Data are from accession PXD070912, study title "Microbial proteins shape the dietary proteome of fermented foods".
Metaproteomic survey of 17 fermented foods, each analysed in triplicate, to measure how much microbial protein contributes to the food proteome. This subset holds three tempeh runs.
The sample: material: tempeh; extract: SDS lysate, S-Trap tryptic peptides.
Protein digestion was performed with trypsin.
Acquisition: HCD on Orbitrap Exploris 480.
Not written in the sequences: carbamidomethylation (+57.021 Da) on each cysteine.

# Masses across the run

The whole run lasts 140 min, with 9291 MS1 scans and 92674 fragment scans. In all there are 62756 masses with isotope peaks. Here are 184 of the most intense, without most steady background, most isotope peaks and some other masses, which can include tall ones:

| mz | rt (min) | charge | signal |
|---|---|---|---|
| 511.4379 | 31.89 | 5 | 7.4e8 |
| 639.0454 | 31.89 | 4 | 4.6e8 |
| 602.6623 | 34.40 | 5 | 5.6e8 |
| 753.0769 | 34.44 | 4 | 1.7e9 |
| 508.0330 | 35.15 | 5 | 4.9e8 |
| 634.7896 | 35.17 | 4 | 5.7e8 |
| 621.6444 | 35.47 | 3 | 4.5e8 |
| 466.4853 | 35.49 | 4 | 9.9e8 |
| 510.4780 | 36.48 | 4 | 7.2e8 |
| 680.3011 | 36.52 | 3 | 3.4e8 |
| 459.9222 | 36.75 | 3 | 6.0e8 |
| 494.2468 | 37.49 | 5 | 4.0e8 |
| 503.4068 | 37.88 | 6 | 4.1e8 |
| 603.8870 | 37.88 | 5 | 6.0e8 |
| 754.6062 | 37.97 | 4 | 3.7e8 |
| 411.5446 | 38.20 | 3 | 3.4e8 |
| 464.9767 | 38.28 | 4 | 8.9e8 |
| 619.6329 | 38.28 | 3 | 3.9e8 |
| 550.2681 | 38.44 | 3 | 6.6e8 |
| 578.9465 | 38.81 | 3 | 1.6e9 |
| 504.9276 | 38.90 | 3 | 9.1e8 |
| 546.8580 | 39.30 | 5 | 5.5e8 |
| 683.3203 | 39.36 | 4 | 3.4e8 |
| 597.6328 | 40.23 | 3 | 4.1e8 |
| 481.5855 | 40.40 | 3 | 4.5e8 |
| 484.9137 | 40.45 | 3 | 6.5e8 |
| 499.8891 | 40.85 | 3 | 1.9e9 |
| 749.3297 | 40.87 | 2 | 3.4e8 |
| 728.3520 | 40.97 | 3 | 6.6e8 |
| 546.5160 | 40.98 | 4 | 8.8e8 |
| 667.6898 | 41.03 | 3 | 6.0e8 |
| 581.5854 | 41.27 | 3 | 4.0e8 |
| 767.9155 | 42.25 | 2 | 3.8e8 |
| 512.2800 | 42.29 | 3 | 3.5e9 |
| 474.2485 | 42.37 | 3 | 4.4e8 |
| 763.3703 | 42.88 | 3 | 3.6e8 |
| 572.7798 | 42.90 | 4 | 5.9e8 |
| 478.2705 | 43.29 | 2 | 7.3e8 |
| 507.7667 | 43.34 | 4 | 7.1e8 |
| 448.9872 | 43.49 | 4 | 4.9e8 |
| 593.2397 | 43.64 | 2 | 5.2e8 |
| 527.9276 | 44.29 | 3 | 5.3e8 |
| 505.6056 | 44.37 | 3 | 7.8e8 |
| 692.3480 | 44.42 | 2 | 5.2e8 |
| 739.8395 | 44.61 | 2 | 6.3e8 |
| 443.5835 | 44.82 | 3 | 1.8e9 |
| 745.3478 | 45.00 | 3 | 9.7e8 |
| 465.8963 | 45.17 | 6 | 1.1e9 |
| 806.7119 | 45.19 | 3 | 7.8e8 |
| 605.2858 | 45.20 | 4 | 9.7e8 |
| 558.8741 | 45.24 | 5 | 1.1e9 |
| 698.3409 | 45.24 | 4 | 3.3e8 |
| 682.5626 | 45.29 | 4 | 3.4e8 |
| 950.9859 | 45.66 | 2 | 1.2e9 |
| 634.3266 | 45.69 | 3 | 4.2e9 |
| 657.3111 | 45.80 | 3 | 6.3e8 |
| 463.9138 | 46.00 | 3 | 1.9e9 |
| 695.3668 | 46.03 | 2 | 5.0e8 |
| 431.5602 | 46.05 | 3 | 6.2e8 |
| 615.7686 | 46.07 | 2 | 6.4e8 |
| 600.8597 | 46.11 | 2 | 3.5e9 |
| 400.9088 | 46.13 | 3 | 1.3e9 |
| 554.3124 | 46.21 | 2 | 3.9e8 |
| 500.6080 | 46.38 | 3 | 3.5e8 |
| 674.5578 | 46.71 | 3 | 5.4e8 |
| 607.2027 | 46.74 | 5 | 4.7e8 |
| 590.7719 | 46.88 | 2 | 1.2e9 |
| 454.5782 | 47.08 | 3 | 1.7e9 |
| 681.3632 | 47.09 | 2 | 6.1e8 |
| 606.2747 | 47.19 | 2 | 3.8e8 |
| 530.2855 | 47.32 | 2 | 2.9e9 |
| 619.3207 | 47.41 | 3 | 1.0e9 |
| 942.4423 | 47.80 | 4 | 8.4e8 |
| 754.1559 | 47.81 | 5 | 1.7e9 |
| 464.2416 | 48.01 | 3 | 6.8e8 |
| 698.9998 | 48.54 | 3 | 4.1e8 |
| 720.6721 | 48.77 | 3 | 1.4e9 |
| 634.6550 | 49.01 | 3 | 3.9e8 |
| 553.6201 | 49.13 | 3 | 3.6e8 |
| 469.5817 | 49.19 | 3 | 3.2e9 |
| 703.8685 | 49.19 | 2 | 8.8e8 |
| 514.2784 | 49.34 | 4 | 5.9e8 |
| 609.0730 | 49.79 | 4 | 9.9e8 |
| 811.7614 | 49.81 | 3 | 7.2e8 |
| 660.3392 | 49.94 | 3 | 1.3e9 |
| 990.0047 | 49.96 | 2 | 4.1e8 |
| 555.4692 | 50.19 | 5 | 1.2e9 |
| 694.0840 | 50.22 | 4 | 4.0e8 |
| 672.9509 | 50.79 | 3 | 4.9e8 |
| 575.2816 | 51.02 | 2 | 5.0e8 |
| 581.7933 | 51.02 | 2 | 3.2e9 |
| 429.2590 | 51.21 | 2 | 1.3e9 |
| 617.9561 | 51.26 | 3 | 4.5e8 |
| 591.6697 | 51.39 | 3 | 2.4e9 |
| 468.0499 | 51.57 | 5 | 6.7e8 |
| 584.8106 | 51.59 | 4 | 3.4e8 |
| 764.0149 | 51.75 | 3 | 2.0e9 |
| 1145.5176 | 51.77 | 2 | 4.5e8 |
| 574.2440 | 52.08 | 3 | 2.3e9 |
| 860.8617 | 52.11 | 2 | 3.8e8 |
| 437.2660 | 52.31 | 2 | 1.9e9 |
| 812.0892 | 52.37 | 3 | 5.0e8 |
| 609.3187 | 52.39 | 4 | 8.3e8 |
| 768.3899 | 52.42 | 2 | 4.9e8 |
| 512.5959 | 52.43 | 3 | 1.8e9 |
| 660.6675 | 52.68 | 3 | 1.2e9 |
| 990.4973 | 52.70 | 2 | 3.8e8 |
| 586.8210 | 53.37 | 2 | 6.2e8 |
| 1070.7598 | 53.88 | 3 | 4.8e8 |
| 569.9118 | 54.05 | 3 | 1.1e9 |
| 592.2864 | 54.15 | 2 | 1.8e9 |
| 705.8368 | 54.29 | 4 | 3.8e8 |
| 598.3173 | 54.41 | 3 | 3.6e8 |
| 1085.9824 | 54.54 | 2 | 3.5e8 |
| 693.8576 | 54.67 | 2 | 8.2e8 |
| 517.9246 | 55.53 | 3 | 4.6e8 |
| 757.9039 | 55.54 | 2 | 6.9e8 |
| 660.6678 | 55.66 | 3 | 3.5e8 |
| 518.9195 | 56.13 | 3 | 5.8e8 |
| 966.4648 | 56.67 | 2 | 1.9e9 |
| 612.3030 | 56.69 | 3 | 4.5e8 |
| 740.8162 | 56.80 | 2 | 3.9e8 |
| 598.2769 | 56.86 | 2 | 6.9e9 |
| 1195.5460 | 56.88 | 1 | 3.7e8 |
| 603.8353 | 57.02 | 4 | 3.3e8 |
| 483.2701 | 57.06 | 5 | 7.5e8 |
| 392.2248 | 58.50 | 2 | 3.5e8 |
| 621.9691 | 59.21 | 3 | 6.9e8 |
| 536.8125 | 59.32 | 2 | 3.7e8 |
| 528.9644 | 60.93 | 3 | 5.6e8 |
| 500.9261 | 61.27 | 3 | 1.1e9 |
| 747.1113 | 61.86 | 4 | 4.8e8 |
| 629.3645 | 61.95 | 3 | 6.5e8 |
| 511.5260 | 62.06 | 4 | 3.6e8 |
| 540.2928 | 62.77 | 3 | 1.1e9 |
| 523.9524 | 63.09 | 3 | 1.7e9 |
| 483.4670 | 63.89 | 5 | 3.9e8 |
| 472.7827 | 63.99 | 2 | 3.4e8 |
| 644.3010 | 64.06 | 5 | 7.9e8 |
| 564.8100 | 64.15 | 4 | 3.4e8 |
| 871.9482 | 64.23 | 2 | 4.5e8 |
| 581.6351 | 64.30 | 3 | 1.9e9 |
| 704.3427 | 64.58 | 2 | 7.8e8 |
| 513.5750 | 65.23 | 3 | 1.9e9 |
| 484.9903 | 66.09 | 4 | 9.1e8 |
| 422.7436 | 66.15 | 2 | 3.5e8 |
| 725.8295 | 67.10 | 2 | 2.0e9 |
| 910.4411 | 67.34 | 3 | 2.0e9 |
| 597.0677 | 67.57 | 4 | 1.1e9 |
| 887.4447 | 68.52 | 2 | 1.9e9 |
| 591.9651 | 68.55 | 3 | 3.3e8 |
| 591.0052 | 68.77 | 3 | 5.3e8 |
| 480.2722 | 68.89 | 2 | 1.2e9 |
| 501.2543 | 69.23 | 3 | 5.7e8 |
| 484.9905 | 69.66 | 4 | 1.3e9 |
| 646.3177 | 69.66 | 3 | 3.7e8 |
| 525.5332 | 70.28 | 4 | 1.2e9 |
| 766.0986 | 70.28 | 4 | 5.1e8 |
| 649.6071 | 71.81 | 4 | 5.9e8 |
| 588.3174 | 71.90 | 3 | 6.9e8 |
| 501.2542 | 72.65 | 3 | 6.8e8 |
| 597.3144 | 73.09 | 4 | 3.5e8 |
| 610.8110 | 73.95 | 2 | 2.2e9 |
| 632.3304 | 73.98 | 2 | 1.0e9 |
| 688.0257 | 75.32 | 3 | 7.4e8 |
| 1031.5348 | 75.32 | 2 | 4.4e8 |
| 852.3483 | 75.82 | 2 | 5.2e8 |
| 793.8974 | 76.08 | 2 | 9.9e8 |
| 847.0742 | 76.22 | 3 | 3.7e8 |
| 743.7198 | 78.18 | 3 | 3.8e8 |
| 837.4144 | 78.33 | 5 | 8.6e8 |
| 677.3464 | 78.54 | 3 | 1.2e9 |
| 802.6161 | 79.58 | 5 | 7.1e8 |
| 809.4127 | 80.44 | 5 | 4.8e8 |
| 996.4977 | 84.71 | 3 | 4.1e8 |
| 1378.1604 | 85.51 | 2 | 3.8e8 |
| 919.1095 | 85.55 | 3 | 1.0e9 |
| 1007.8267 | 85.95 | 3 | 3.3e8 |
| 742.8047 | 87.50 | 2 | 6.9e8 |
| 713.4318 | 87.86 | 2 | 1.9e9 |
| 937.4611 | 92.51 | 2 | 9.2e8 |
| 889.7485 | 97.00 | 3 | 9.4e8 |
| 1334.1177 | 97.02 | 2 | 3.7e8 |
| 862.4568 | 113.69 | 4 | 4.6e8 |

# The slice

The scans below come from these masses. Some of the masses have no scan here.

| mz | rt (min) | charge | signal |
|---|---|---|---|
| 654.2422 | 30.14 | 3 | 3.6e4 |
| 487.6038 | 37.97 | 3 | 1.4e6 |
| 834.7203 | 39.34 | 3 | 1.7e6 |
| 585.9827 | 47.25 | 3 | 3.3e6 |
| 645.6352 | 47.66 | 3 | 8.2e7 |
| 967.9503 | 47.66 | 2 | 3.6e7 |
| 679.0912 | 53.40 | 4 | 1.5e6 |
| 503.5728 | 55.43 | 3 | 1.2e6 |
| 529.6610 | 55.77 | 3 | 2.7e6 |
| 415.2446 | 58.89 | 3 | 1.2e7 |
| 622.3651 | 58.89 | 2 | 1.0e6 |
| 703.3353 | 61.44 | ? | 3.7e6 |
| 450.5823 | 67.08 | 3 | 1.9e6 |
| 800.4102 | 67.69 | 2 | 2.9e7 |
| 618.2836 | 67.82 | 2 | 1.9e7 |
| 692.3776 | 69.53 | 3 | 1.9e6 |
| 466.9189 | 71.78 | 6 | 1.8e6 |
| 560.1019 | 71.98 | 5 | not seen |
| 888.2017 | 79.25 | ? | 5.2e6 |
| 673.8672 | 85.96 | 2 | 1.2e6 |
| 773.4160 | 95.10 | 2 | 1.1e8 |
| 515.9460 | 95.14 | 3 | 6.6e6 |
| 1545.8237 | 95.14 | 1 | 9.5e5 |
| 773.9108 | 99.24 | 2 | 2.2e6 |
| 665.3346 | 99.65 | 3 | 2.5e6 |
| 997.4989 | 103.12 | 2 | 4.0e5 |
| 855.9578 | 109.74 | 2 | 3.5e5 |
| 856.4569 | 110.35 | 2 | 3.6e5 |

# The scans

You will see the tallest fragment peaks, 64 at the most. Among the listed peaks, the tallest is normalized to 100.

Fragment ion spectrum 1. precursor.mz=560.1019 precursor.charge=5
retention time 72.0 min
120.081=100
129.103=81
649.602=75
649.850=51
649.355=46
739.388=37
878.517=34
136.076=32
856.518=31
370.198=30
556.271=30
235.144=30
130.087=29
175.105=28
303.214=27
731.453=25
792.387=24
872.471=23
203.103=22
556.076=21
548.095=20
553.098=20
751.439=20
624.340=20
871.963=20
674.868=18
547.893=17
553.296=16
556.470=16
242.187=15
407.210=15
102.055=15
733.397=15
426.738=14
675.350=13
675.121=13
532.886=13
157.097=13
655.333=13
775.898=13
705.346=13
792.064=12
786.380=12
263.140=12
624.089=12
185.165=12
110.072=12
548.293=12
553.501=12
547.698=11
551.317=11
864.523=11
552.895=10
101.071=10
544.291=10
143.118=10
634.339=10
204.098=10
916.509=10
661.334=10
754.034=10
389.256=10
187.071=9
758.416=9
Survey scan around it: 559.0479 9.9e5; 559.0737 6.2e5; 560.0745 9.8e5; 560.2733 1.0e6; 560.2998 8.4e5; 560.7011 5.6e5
Fragment matches:
mz,ion
110.072,H immonium
120.081,F immonium
175.105,a2
203.103,b2
303.214,y2
370.198,y6^2
426.738,y7^2
655.333,y12^2
739.388,y6
775.898,y15^2
Possible sequences:
1) TTTGNRVFGALKGALDGGLDIPHSDKR (confidence 60%)

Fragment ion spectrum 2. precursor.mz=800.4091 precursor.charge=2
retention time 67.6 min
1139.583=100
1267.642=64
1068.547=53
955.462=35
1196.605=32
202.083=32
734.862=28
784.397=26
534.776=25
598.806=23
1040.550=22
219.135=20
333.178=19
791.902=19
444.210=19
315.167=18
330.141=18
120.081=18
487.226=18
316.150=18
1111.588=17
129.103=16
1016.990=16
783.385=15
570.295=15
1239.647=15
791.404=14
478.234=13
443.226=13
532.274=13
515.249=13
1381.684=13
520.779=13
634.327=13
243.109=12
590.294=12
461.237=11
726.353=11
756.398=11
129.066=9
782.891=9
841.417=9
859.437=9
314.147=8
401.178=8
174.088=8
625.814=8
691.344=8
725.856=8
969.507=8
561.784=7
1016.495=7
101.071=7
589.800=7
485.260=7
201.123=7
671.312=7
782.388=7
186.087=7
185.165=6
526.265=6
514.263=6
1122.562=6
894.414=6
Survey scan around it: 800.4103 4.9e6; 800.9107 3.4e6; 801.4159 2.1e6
Fragment matches:
mz,ion
101.071,internal AG-CO
129.066,internal AG
174.088,internal NS-CO
186.087,internal AN
201.123,y2-H2O
202.083,internal NS
219.135,y2
243.109,internal GAN
314.147,internal AGAN
315.167,y3-H2O
316.150,y3-NH3
330.141,internal GANS
333.178,y3
443.226,y5-H2O
444.210,y5-NH3
461.237,y5
478.234,b9^2
487.226,b4
514.263,y6-H2O
515.249,y6-NH3
526.265,b10-NH3^2
532.274,y6
534.776,b10^2
561.784,b11-NH3^2
570.295,b11^2
589.800,b12-H2O^2
590.294,b12-NH3^2
598.806,b12^2
625.814,b13-NH3^2
634.327,b13^2
671.312,b6
691.344,b14^2
725.856,b15-H2O^2
726.353,b15-NH3^2
734.862,b15^2
756.398,a7
784.397,b7
791.404,prec-H2O^2
791.902,prec-NH3^2
841.417,b8
955.462,b9
1040.550,a10
1068.547,b10
1111.588,a11
1122.562,b11-NH3
1139.583,b11
1196.605,b12
1239.647,a13
1267.642,b13
1381.684,b14
Possible sequences:
1) TNDRPSIGNLAGANSL (confidence 99%)

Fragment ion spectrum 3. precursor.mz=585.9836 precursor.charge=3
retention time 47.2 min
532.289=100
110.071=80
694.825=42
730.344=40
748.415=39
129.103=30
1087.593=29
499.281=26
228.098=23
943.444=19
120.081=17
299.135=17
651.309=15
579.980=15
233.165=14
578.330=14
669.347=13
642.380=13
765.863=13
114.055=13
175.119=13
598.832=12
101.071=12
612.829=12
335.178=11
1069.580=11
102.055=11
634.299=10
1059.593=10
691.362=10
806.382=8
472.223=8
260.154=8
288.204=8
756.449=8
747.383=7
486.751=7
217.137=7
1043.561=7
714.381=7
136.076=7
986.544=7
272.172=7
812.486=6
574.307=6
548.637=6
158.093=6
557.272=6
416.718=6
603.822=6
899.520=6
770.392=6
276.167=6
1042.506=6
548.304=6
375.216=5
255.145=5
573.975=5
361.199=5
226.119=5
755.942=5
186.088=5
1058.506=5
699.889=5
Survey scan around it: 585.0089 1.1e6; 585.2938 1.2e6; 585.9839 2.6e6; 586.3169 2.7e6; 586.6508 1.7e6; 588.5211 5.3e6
Fragment matches:
mz,ion
110.071,H immonium
120.081,F immonium
136.076,Y immonium
158.093,y1-NH3
175.119,y1
255.145,y2-NH3
272.172,y2
335.178,y5^2
375.216,b3
532.289,y4
579.980,prec-H2O^3
603.822,b12-H2O^2
612.829,b12^2
669.347,y5
691.362,y13^2
770.392,y6
812.486,b8
899.520,b9
986.544,b10
1058.506,y10
1059.593,a11
1069.580,b11-H2O
1087.593,b11
Possible sequences:
1) FARPILGGSSTHPYPR (confidence 99%)

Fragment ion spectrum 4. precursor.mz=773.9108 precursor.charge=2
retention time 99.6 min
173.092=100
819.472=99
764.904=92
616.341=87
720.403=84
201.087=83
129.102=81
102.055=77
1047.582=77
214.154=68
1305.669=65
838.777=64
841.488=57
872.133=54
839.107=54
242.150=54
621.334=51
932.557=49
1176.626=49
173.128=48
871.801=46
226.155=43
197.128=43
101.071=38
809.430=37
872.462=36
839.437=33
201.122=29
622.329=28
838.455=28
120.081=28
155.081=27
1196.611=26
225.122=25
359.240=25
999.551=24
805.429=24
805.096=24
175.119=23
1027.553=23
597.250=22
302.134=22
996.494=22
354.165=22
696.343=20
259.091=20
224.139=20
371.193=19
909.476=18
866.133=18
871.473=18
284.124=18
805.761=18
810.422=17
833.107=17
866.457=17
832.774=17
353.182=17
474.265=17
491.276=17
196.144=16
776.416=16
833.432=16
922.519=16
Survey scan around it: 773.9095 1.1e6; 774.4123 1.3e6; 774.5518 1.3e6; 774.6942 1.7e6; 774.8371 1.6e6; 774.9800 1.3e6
Fragment matches:
mz,ion
101.071,a1
102.055,E immonium
120.081,F immonium
175.119,y1
214.154,a2
224.139,b2-H2O
225.122,b2-NH3
242.150,b2
353.182,b3-H2O
354.165,b3-NH3
359.240,y3
371.193,b3
474.265,y4
597.250,b5-H2O
621.334,y5
720.403,y6
764.904,prec-H2O^2
819.472,y7
932.557,y8
1047.582,y9
1176.626,y10
1305.669,y11
Possible sequences:
1) QLEEN[+0.9840]LVVFDLAR (confidence 99%)

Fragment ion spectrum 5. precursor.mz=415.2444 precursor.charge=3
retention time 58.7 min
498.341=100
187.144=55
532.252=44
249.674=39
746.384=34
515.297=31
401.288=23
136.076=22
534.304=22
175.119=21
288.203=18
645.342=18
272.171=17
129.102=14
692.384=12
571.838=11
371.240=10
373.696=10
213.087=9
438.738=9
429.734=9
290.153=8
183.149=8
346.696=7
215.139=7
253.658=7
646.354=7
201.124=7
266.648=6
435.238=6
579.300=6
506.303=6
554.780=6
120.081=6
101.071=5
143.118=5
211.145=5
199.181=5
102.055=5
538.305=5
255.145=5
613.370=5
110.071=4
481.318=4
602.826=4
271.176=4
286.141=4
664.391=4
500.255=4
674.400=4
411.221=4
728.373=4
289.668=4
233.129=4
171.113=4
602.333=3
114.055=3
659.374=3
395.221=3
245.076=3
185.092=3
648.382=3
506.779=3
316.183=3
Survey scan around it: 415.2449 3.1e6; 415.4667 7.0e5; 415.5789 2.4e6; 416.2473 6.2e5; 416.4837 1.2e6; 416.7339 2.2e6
Fragment matches:
mz,ion
136.076,Y immonium
175.119,y1
183.149,internal PL-CO
185.092,internal PD-CO
187.144,a2
211.145,internal PL
213.087,internal PD
215.139,b2
249.674,y4^2
271.176,y2-NH3
288.203,y2
316.183,b5^2
371.240,b3
373.696,b6^2
401.288,y3
481.318,y4-NH3
498.341,y4
506.779,y8-NH3^2
515.297,y8^2
532.252,internal RYPD
534.304,b4
571.838,y9^2
613.370,y5
728.373,b6-H2O
746.384,b6
Possible sequences:
1) TIRYPDPLIR (confidence 99%)

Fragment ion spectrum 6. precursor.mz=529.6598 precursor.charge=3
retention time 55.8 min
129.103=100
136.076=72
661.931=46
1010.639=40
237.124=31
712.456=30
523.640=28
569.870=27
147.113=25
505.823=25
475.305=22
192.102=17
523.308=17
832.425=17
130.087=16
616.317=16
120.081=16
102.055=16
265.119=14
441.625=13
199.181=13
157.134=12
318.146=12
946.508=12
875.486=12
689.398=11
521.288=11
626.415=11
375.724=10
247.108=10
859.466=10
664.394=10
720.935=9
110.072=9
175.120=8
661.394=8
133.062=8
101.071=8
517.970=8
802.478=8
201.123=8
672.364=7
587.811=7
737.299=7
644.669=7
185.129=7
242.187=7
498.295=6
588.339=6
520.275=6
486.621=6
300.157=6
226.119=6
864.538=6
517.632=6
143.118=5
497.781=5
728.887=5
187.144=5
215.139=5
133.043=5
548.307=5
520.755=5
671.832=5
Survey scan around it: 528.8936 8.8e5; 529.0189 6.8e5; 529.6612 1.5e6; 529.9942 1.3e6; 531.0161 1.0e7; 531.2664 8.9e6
Fragment matches:
mz,ion
129.103,y1-H2O
130.087,y1-NH3
136.076,Y immonium
147.113,y1
157.134,internal AI-CO
185.129,internal AI
187.144,y3^2
237.124,a2
242.187,y2-H2O
247.108,b2-H2O
265.119,b2
318.146,b3-H2O
441.625,y12^3
475.305,y13^3
505.823,y9^2
569.870,y10^2
626.415,y11^2
661.931,y12^2
664.394,b12^2
712.456,y13^2
720.935,b13^2
1010.639,y9
Possible sequences:
1) YTAIKPLGDRVLIK (confidence 99%)

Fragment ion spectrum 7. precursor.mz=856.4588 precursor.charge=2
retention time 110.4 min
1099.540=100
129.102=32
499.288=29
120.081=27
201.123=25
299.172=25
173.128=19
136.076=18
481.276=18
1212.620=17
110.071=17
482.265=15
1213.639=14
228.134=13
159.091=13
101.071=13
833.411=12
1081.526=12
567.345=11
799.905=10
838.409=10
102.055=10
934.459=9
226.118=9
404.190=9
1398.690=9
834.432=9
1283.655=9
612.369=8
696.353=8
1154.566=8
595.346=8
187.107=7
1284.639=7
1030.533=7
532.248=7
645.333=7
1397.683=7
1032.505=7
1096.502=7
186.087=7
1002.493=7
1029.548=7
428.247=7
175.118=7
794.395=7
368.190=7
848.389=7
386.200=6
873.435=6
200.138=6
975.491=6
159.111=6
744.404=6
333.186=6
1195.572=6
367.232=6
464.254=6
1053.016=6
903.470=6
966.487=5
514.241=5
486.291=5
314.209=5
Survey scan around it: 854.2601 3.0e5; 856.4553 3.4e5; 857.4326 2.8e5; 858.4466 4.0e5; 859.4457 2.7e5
Fragment matches:
mz,ion
101.071,Q immonium
102.055,E immonium
129.102,y1-H2O
299.172,internal NAL
314.209,b3
386.200,internal LSNA
428.247,b4
481.276,b5-H2O
482.265,b5-NH3
499.288,b5
595.346,b6-NH3
612.369,b6
1081.526,y9-H2O
1099.540,y9
1195.572,y10-NH3
1212.620,y10
1283.655,y11
1397.683,y12
1398.690,y12+i
Possible sequences:
1) LLSNALQQPNNEELK via the M+1 peak (confidence 75%)

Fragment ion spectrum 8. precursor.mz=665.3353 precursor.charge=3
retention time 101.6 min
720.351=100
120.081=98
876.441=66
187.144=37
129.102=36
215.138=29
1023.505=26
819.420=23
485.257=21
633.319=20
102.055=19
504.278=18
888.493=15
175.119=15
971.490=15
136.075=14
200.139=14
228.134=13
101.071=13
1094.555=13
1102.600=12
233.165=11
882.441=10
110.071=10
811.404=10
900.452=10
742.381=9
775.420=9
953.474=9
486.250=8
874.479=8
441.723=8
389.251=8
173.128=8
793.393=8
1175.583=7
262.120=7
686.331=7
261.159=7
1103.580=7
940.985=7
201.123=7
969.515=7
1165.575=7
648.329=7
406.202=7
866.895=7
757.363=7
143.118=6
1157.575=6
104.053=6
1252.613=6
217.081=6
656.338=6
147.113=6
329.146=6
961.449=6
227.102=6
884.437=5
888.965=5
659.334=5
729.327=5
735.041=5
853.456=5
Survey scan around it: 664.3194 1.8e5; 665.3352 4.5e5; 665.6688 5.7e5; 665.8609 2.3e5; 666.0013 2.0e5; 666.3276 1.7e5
Fragment matches:
mz,ion
102.055,E immonium
104.053,M immonium
120.081,F immonium
173.128,internal LS-CO
175.119,y1
187.144,a2
201.123,internal LS
215.138,b2
217.081,internal SE
227.102,internal PE
389.251,y3
504.278,y4
633.319,y5
659.334,prec-H2O^3
720.351,y6
742.381,b7
811.404,b8-H2O
819.420,y7
876.441,y8
882.441,b9-H2O
900.452,b9
953.474,b10-H2O
971.490,b10
1023.505,y9
1094.555,y10
1157.575,b12-H2O
1165.575,y11
1175.583,b12
1252.613,y12
Possible sequences:
1) TLMGPELSAAFGVSEDTLR (confidence 99%)

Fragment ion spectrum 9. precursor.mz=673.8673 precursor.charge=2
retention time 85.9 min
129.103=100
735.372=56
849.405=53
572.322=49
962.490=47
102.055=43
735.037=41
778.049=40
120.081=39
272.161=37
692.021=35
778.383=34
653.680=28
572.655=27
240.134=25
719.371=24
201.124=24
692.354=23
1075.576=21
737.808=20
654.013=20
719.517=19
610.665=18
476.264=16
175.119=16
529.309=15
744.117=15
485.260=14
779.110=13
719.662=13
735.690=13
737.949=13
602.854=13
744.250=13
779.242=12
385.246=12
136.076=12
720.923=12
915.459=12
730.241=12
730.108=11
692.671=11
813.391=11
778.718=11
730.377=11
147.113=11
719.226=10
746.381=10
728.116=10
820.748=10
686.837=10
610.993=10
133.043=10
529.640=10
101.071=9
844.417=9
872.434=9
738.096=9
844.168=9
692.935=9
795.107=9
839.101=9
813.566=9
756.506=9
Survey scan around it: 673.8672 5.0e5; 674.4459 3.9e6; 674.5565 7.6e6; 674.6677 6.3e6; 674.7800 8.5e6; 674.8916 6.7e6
Fragment matches:
mz,ion
120.081,F immonium
133.043,C(cam) immonium
175.119,y1
272.161,b3
385.246,b4
476.264,y4
735.372,y6
849.405,y7
962.490,y8
1075.576,y9
Possible sequences:
1) TGLLLNCVGPFR (confidence 99%)

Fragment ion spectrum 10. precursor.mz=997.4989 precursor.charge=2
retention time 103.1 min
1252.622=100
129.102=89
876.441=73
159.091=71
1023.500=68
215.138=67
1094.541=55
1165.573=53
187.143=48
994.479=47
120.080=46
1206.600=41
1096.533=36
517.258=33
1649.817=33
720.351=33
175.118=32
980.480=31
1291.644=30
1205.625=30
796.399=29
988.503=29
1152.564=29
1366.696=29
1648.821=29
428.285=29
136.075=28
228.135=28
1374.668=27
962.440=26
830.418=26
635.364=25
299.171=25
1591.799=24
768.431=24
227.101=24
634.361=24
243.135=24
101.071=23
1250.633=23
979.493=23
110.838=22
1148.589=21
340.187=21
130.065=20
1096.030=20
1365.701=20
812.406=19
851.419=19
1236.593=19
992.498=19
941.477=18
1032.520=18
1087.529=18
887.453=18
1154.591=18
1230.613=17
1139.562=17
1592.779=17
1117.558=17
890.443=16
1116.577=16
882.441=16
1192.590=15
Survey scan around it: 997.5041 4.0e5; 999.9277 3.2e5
The same neutral mass as scan 8, in a different charge state, but 2 min later. Recurring here: scan 8's b2, y1, y6, y8, y9, y10, y11 and y12.
Fragment matches:
mz,ion
120.080,F immonium
175.118,y1
187.143,a2
215.138,b2
340.187,internal PEL
720.351,y6
796.399,y15^2
876.441,y8
882.441,b9-H2O
890.443,y17^2
988.503,prec-H2O^2
1023.500,y9
1094.541,y10
1165.573,y11
1252.622,y12
1365.701,y13
1366.696,y13+i
1591.799,y15
1648.821,y16
1649.817,y16+i
Possible sequences:
1) TLMGPELSAAFGVSEDTLR (confidence 99%)

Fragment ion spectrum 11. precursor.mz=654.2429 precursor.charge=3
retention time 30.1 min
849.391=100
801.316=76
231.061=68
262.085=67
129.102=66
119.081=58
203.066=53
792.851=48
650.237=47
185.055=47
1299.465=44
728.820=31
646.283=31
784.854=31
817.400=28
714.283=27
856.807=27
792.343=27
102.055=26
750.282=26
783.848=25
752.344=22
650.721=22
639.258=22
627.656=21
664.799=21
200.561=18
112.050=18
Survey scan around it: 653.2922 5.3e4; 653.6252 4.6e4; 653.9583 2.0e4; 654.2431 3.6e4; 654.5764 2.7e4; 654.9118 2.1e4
Fragment matches:
mz,ion
102.055,E immonium
129.102,y1-H2O
203.066,a2
231.061,b2
639.258,y5
650.237,y10^2
714.283,y11^2
801.316,y13^2
1299.465,y10
Possible sequences:
1) DDESSKPCCDQCACTK (confidence 90%)

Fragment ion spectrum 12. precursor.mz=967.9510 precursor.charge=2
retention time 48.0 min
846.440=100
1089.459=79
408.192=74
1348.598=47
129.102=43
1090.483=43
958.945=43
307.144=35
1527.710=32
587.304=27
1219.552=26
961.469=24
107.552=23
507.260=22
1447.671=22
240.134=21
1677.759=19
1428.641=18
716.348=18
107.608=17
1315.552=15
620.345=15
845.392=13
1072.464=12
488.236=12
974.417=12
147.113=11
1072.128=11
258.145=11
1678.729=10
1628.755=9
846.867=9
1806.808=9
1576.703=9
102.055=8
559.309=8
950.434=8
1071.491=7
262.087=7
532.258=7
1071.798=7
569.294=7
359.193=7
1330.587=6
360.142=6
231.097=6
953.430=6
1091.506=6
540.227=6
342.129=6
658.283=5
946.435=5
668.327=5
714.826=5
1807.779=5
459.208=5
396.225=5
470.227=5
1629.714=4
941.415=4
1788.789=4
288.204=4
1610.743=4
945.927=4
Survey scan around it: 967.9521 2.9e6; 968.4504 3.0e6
Fragment matches:
mz,ion
102.055,E immonium
129.102,y1-H2O
147.113,y1
231.097,internal ET
240.134,b2-H2O
258.145,b2
262.087,internal TC
307.144,y2
342.129,internal EDP
359.193,b3
360.142,internal ETE
408.192,y3
459.208,internal ETEV
470.227,b4-H2O
488.236,b4
507.260,y4
559.309,a5
569.294,b5-H2O
587.304,b5
620.345,y5
658.283,b11^2
714.826,b12^2
716.348,b6
845.392,b7
846.440,y7
958.945,prec-H2O^2
961.469,y8
1089.459,b9
1219.552,y10
1315.552,b11
1330.587,y11-H2O
1348.598,y11
1428.641,b12
1447.671,y12
1527.710,b13
1576.703,y13
1610.743,b14-H2O
1628.755,b14
1677.759,y14
1788.789,b15
1806.808,y15
Possible sequences:
1) KETEVEEEDPELVTCK (confidence 99%)

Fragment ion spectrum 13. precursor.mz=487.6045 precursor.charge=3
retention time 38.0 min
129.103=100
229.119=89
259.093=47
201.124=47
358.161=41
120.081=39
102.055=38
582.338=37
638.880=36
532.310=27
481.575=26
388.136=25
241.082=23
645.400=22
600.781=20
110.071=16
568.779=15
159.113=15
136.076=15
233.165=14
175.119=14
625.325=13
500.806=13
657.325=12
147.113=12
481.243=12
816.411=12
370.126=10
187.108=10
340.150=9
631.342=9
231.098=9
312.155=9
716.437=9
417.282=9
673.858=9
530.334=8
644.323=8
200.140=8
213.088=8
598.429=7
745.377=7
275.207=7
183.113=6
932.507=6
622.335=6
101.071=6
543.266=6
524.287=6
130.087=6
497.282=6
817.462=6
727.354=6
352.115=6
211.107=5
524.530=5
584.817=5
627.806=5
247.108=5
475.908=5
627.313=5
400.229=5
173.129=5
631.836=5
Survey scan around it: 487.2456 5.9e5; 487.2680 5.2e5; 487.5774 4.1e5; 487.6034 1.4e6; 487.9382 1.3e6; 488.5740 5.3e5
Fragment matches:
mz,ion
102.055,E immonium
129.103,y1-H2O
130.087,y1-NH3
147.113,y1
183.113,b2-NH3
200.140,b2
275.207,y2
312.155,b3-NH3
417.282,y4
532.310,y5
622.335,y12-H2O^2
631.342,y12^2
644.323,b6
645.400,y6
716.437,y7
727.354,b7-H2O
745.377,b7
816.411,b8
817.462,y8
932.507,y9
Possible sequences:
1) AKETVDTALDAAKK (confidence 99%)

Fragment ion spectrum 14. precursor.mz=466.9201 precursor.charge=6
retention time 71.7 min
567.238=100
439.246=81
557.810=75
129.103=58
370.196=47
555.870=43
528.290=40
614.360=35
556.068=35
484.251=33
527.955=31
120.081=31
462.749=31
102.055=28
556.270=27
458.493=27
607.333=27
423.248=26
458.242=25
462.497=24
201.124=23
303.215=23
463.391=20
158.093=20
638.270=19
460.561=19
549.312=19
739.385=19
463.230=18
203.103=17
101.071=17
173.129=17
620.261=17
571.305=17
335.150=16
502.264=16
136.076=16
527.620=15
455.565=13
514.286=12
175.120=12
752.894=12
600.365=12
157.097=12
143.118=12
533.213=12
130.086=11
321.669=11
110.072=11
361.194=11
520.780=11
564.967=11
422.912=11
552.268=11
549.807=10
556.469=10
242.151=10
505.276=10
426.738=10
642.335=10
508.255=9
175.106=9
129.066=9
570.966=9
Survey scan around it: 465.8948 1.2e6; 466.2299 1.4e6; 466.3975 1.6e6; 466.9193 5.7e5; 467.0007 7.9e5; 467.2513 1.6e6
Fragment matches:
mz,ion
110.072,H immonium
120.081,F immonium
158.093,y1-NH3
175.106,a2
175.120,y1
203.103,b2
303.215,y2
321.669,y5^2
361.194,y6-H2O^2
370.196,y6^2
426.738,y7^2
484.251,y8^2
505.276,y4
642.335,y5
739.385,y6
Possible sequences:
1) TTTGNRVFGALKGALDGGLDIPHSDKR (confidence 90%)

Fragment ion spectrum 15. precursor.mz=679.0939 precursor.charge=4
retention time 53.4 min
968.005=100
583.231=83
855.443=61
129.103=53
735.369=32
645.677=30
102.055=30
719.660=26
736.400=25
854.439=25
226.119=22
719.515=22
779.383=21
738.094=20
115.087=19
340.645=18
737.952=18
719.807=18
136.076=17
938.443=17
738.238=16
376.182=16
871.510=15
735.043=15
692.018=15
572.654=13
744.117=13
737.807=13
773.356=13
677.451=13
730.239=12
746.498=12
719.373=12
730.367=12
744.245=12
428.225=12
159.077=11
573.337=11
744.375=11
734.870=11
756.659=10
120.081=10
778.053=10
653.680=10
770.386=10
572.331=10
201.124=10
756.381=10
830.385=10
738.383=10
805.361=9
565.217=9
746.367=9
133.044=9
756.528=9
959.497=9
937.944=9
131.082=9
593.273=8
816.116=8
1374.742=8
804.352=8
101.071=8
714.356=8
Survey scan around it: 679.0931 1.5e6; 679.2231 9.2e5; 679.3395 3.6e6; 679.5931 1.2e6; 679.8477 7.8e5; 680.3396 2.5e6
Fragment matches:
mz,ion
101.071,Q immonium
102.055,a1
120.081,F immonium
129.103,y1-H2O
136.076,Y immonium
340.645,b6^2
565.217,b5-H2O
583.231,b5
645.677,y17^3
855.443,y15^2
871.510,y8
959.497,y17-NH3^2
968.005,y17^2
1374.742,y12
Possible sequences:
1) EHAMNPVPQFTSPDYKPSNKLQGK (confidence 90%)

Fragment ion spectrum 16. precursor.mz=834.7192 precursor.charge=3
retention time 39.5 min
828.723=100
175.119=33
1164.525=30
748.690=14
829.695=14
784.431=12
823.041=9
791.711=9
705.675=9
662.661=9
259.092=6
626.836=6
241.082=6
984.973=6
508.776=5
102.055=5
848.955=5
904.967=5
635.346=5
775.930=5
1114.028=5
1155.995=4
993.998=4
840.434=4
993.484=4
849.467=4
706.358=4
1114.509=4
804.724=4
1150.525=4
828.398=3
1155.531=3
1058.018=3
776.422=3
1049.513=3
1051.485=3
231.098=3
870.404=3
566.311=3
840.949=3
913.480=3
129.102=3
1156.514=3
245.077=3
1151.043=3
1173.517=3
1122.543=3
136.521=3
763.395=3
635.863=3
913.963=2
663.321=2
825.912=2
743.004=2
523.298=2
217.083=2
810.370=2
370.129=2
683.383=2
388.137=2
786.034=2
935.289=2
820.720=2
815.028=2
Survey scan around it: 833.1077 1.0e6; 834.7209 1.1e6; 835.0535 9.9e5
Fragment matches:
mz,ion
102.055,a1
175.119,y1
231.098,a2
241.082,b2-H2O
259.092,b2
370.129,b3-H2O
388.137,b3
508.776,y8^2
626.836,y10-NH3^2
635.346,y10^2
683.383,y11-NH3^2
705.675,y17^3
748.690,y18^3
763.395,y6
775.930,y13-NH3^2
784.431,y13^2
791.711,y19^3
828.723,prec-H2O^3
840.434,y14-NH3^2
848.955,y14^2
904.967,y15-NH3^2
913.480,y15^2
935.289,b7
984.973,y16-NH3^2
993.484,y16^2
1049.513,y17-NH3^2
1051.485,b17^2
1058.018,y17^2
1114.028,y18-NH3^2
1122.543,y18^2
1155.531,b19-H2O^2
1155.995,b19-NH3^2
1164.525,b19^2
Possible sequences:
1) EEEECEEGQIPRPRPQHPER (confidence 99%)

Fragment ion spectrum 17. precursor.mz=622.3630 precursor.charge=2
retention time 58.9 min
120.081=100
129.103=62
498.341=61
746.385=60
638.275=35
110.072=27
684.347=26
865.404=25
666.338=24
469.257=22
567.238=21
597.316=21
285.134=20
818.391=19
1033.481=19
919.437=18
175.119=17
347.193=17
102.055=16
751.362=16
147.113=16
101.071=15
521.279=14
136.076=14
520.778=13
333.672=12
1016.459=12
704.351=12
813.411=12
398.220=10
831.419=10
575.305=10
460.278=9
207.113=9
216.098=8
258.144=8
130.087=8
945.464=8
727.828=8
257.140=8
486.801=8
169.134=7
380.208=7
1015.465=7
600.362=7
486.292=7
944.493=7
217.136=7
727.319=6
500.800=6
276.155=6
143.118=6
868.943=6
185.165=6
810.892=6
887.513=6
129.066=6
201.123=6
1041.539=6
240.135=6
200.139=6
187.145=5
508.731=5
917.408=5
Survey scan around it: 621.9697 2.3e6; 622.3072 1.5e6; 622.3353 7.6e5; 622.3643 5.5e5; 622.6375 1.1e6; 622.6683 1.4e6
The same neutral mass as scan 5, in a different charge state and at about the same time. Recurring here: that scan's b6, y1 and y4.
Fragment matches:
mz,ion
136.076,Y immonium
175.119,y1
187.145,a2
347.193,y6-NH3^2
498.341,y4
746.385,b6
Possible sequences:
1) TIRYPDPLIR (confidence 60%)
Probably co-isolated: HFLAQSFNTNEDIAEK, charge 3, m/z 621.97; its peaks: y1 147.113, y2 276.155, b2 285.134, b3 398.220, y4 460.278, b4 469.257, y5 575.305, b5 597.316, b6 684.347, y6 704.351, y7 818.391, b7 831.419, y8 919.437, b8 945.464, y9 1033.481

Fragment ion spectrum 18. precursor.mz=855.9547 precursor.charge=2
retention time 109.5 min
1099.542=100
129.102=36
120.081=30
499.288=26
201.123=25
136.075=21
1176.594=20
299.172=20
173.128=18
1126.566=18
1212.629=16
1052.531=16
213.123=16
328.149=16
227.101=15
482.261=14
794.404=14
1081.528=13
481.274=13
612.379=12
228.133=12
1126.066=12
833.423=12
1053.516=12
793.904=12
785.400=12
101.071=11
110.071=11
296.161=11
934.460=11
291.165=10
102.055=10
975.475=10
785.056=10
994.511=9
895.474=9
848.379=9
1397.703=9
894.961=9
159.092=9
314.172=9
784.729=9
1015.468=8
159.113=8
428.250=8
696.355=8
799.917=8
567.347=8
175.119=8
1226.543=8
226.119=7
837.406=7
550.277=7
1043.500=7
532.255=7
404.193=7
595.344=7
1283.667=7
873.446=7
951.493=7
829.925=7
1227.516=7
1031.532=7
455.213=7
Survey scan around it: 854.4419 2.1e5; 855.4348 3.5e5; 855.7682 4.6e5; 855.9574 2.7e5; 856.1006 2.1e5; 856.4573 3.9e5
Fragment matches:
mz,ion
101.071,Q immonium
102.055,E immonium
129.102,y1-H2O
299.172,internal NAL
428.250,b4
481.274,b5-H2O
482.261,b5-NH3
499.288,b5
550.277,y9^2
595.344,b6-NH3
612.379,b6
1081.528,y9-H2O
1099.542,y9
1176.594,b11-NH3
1212.629,y10
1283.667,y11
1397.703,y12
Possible sequences:
1) LLSNALQQPNNEELK (confidence 80%)

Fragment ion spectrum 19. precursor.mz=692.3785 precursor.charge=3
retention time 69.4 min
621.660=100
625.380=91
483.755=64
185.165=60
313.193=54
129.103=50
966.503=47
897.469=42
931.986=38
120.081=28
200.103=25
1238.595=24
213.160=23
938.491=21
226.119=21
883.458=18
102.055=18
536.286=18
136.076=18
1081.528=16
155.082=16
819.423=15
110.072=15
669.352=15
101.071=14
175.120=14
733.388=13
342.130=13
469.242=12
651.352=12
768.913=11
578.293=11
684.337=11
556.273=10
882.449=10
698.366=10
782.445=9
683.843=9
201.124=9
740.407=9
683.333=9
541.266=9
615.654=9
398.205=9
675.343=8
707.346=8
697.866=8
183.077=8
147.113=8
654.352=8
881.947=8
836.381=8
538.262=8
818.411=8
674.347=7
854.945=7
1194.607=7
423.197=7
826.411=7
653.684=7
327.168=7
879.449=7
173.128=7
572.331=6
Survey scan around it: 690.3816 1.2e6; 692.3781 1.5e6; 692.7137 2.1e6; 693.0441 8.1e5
Fragment matches:
mz,ion
101.071,Q immonium
102.055,E immonium
155.082,internal PG
173.128,internal SL-CO
175.120,y1
185.165,a2
201.124,internal SL
213.160,b2
226.119,internal PQ
313.193,y5^2
327.168,internal PGAT
342.130,internal DPE
398.205,internal PGATA
469.242,internal PGATAA
483.755,y8^2
541.266,y9^2
621.660,y18^3
625.380,y5
654.352,y11^2
697.866,y12^2
698.366,y12^2+i
733.388,y13^2
740.407,y6
768.913,y14^2
819.423,y15^2
854.945,y16^2
883.458,y17^2
931.986,y18^2
966.503,y8
1081.528,y9
1194.607,y10
Possible sequences:
1) LVPGATAASLLDPEDPPQKR (confidence 99%)

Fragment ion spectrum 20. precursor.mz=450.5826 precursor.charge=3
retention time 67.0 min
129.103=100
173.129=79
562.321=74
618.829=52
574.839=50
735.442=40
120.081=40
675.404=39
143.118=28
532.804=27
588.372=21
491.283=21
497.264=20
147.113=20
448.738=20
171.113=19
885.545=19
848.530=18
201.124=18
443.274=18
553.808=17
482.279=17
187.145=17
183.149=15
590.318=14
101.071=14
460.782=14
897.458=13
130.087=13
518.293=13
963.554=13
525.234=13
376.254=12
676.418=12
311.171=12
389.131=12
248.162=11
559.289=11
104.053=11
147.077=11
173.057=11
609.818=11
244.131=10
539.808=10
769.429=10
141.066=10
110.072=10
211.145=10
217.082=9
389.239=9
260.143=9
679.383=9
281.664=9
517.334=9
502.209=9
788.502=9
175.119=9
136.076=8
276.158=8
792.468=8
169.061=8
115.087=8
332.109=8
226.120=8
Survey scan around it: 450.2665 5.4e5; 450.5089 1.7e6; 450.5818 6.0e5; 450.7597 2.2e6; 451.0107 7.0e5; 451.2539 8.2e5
Fragment matches:
mz,ion
120.081,F immonium
129.103,y1-H2O
130.087,y1-NH3
143.118,a2
147.113,y1
171.113,b2
276.158,y2
332.109,internal DTD
389.131,internal GDTD
389.239,y3
482.279,y8^2
517.334,y4
532.804,y9^2
588.372,y5
590.318,y10^2
609.818,y11-H2O^2
618.829,y11^2
735.442,y6
848.530,y7
963.554,y8
Possible sequences:
1) LGDTDLFAKIEK (confidence 99%)

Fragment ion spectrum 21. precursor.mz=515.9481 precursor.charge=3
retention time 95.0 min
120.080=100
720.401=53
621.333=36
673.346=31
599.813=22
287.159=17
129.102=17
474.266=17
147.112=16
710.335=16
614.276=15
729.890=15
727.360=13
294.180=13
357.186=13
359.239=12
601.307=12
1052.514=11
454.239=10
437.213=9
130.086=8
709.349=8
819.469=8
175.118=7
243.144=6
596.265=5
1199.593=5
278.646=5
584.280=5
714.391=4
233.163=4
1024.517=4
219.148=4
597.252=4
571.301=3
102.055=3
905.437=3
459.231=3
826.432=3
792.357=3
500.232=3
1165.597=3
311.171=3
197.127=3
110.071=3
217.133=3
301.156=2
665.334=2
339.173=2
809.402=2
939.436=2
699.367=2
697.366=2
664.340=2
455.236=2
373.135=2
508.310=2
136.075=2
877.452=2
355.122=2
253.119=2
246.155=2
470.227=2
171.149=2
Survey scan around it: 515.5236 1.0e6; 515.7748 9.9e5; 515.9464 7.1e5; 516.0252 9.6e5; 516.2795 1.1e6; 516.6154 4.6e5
Relative to scan 4, the neutral mass is about 0.98 Da lighter. Recurring here: scan 4's y1, y3, y4, y5, y6 and y7.
Fragment matches:
mz,ion
102.055,E immonium
120.080,F immonium
175.118,y1
246.155,y2
311.171,y5^2
355.122,internal EEN-H2O
359.239,y3
373.135,internal EEN
474.266,y4
500.232,b4
596.265,b5-H2O
597.252,b5-NH3
614.276,b5
621.333,y5
699.367,a6
709.349,b6-H2O
710.335,b6-NH3
720.401,y6
727.360,b6
809.402,b7-NH3
819.469,y7
826.432,b7
Possible sequences:
1) QLEENLVVFDLAR (confidence 99%)
Probably co-isolated: NKNPFLFGSNRFETLFK, charge 4, m/z 515.52; its peaks: y1 147.112, b2 243.144, y2 294.180, b3 357.186, b4 454.239, y4 508.310, b5 601.307, b6 714.391

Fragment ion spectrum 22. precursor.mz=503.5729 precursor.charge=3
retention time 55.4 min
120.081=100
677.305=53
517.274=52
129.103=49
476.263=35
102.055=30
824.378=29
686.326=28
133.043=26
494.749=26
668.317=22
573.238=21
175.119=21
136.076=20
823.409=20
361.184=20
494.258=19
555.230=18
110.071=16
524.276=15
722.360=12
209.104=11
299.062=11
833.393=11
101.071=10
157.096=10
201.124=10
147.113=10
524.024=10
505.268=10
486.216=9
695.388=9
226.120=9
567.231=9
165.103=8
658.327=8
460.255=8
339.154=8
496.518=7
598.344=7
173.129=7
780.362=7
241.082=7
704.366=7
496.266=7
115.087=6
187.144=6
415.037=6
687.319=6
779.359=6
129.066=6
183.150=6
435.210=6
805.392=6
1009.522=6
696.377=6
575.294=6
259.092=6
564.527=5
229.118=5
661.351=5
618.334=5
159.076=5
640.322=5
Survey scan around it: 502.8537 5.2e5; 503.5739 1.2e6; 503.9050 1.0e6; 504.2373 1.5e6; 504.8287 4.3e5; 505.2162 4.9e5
Fragment matches:
mz,ion
110.071,H immonium
129.103,a2
157.096,b2
209.104,y2-H2O
435.210,y4
668.317,b14-H2O^2
677.305,b14^2
722.360,y7
805.392,y8-H2O
823.409,y8
Possible sequences:
1) VGDADDITSSLAHAH (confidence 70%)

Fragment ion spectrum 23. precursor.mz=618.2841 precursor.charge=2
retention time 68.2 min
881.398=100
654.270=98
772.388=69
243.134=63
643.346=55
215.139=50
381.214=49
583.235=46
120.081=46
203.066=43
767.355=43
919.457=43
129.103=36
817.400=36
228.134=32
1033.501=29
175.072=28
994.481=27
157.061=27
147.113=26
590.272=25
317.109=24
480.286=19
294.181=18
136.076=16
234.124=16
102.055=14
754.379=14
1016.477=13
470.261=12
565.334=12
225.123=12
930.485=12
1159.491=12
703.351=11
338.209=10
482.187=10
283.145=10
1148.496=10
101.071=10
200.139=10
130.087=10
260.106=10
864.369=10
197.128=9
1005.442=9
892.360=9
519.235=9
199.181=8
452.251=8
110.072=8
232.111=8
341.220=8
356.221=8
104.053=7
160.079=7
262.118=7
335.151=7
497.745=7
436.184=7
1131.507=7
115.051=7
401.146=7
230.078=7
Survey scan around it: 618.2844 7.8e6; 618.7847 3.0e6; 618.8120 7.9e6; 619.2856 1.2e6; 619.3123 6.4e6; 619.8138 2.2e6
Fragment matches:
mz,ion
102.055,E immonium
120.081,F immonium
129.103,y1-H2O
130.087,y1-NH3
136.076,Y immonium
147.113,y1
175.072,a2
203.066,b2
294.181,y2
317.109,b3
381.214,y3
480.286,y4
643.346,y5
754.379,y6-H2O
772.388,y6
919.457,y7
1016.477,y8-NH3
1033.501,y8
1131.507,y9-NH3
Possible sequences:
1) SDNFEYVSFK (confidence 99%)

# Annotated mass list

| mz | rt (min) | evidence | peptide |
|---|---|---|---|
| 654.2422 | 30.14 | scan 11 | DDESSKPCCDQCACTK |
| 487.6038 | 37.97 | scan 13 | AKETVDTALDAAKK |
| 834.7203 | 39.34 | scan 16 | EEEECEEGQIPRPRPQHPER |
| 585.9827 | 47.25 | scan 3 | FARPILGGSSTHPYPR |
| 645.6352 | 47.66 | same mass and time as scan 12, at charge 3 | KETEVEEEDPELVTCK |
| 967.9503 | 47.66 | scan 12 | KETEVEEEDPELVTCK |
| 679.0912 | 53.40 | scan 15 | EHAMNPVPQFTSPDYKPSNKLQGK |
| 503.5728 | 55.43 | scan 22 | VGDADDITSSLAHAH (uncertain) |
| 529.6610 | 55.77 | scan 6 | YTAIKPLGDRVLIK |
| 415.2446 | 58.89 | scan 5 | TIRYPDPLIR |
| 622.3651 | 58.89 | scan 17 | TIRYPDPLIR (uncertain) |
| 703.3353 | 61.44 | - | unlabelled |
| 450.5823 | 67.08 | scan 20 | LGDTDLFAKIEK |
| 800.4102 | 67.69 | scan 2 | TNDRPSIGNLAGANSL |
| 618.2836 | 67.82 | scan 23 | SDNFEYVSFK |
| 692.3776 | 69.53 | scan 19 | LVPGATAASLLDPEDPPQKR |
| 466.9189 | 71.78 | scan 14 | TTTGNRVFGALKGALDGGLDIPHSDKR |
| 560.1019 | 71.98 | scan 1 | TTTGNRVFGALKGALDGGLDIPHSDKR (uncertain) |
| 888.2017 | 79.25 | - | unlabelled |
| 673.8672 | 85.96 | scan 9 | TGLLLNCVGPFR |
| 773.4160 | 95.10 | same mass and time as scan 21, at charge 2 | QLEENLVVFDLAR |
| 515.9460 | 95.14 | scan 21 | QLEENLVVFDLAR |
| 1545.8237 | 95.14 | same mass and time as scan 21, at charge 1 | QLEENLVVFDLAR |
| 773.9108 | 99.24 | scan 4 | QLEEN[+0.9840]LVVFDLAR |
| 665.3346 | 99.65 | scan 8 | TLMGPELSAAFGVSEDTLR |
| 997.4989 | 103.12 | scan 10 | TLMGPELSAAFGVSEDTLR |
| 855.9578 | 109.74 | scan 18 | LLSNALQQPNNEELK (uncertain) |
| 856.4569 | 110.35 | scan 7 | LLSNALQQPNNEELK via the M+1 peak (uncertain) |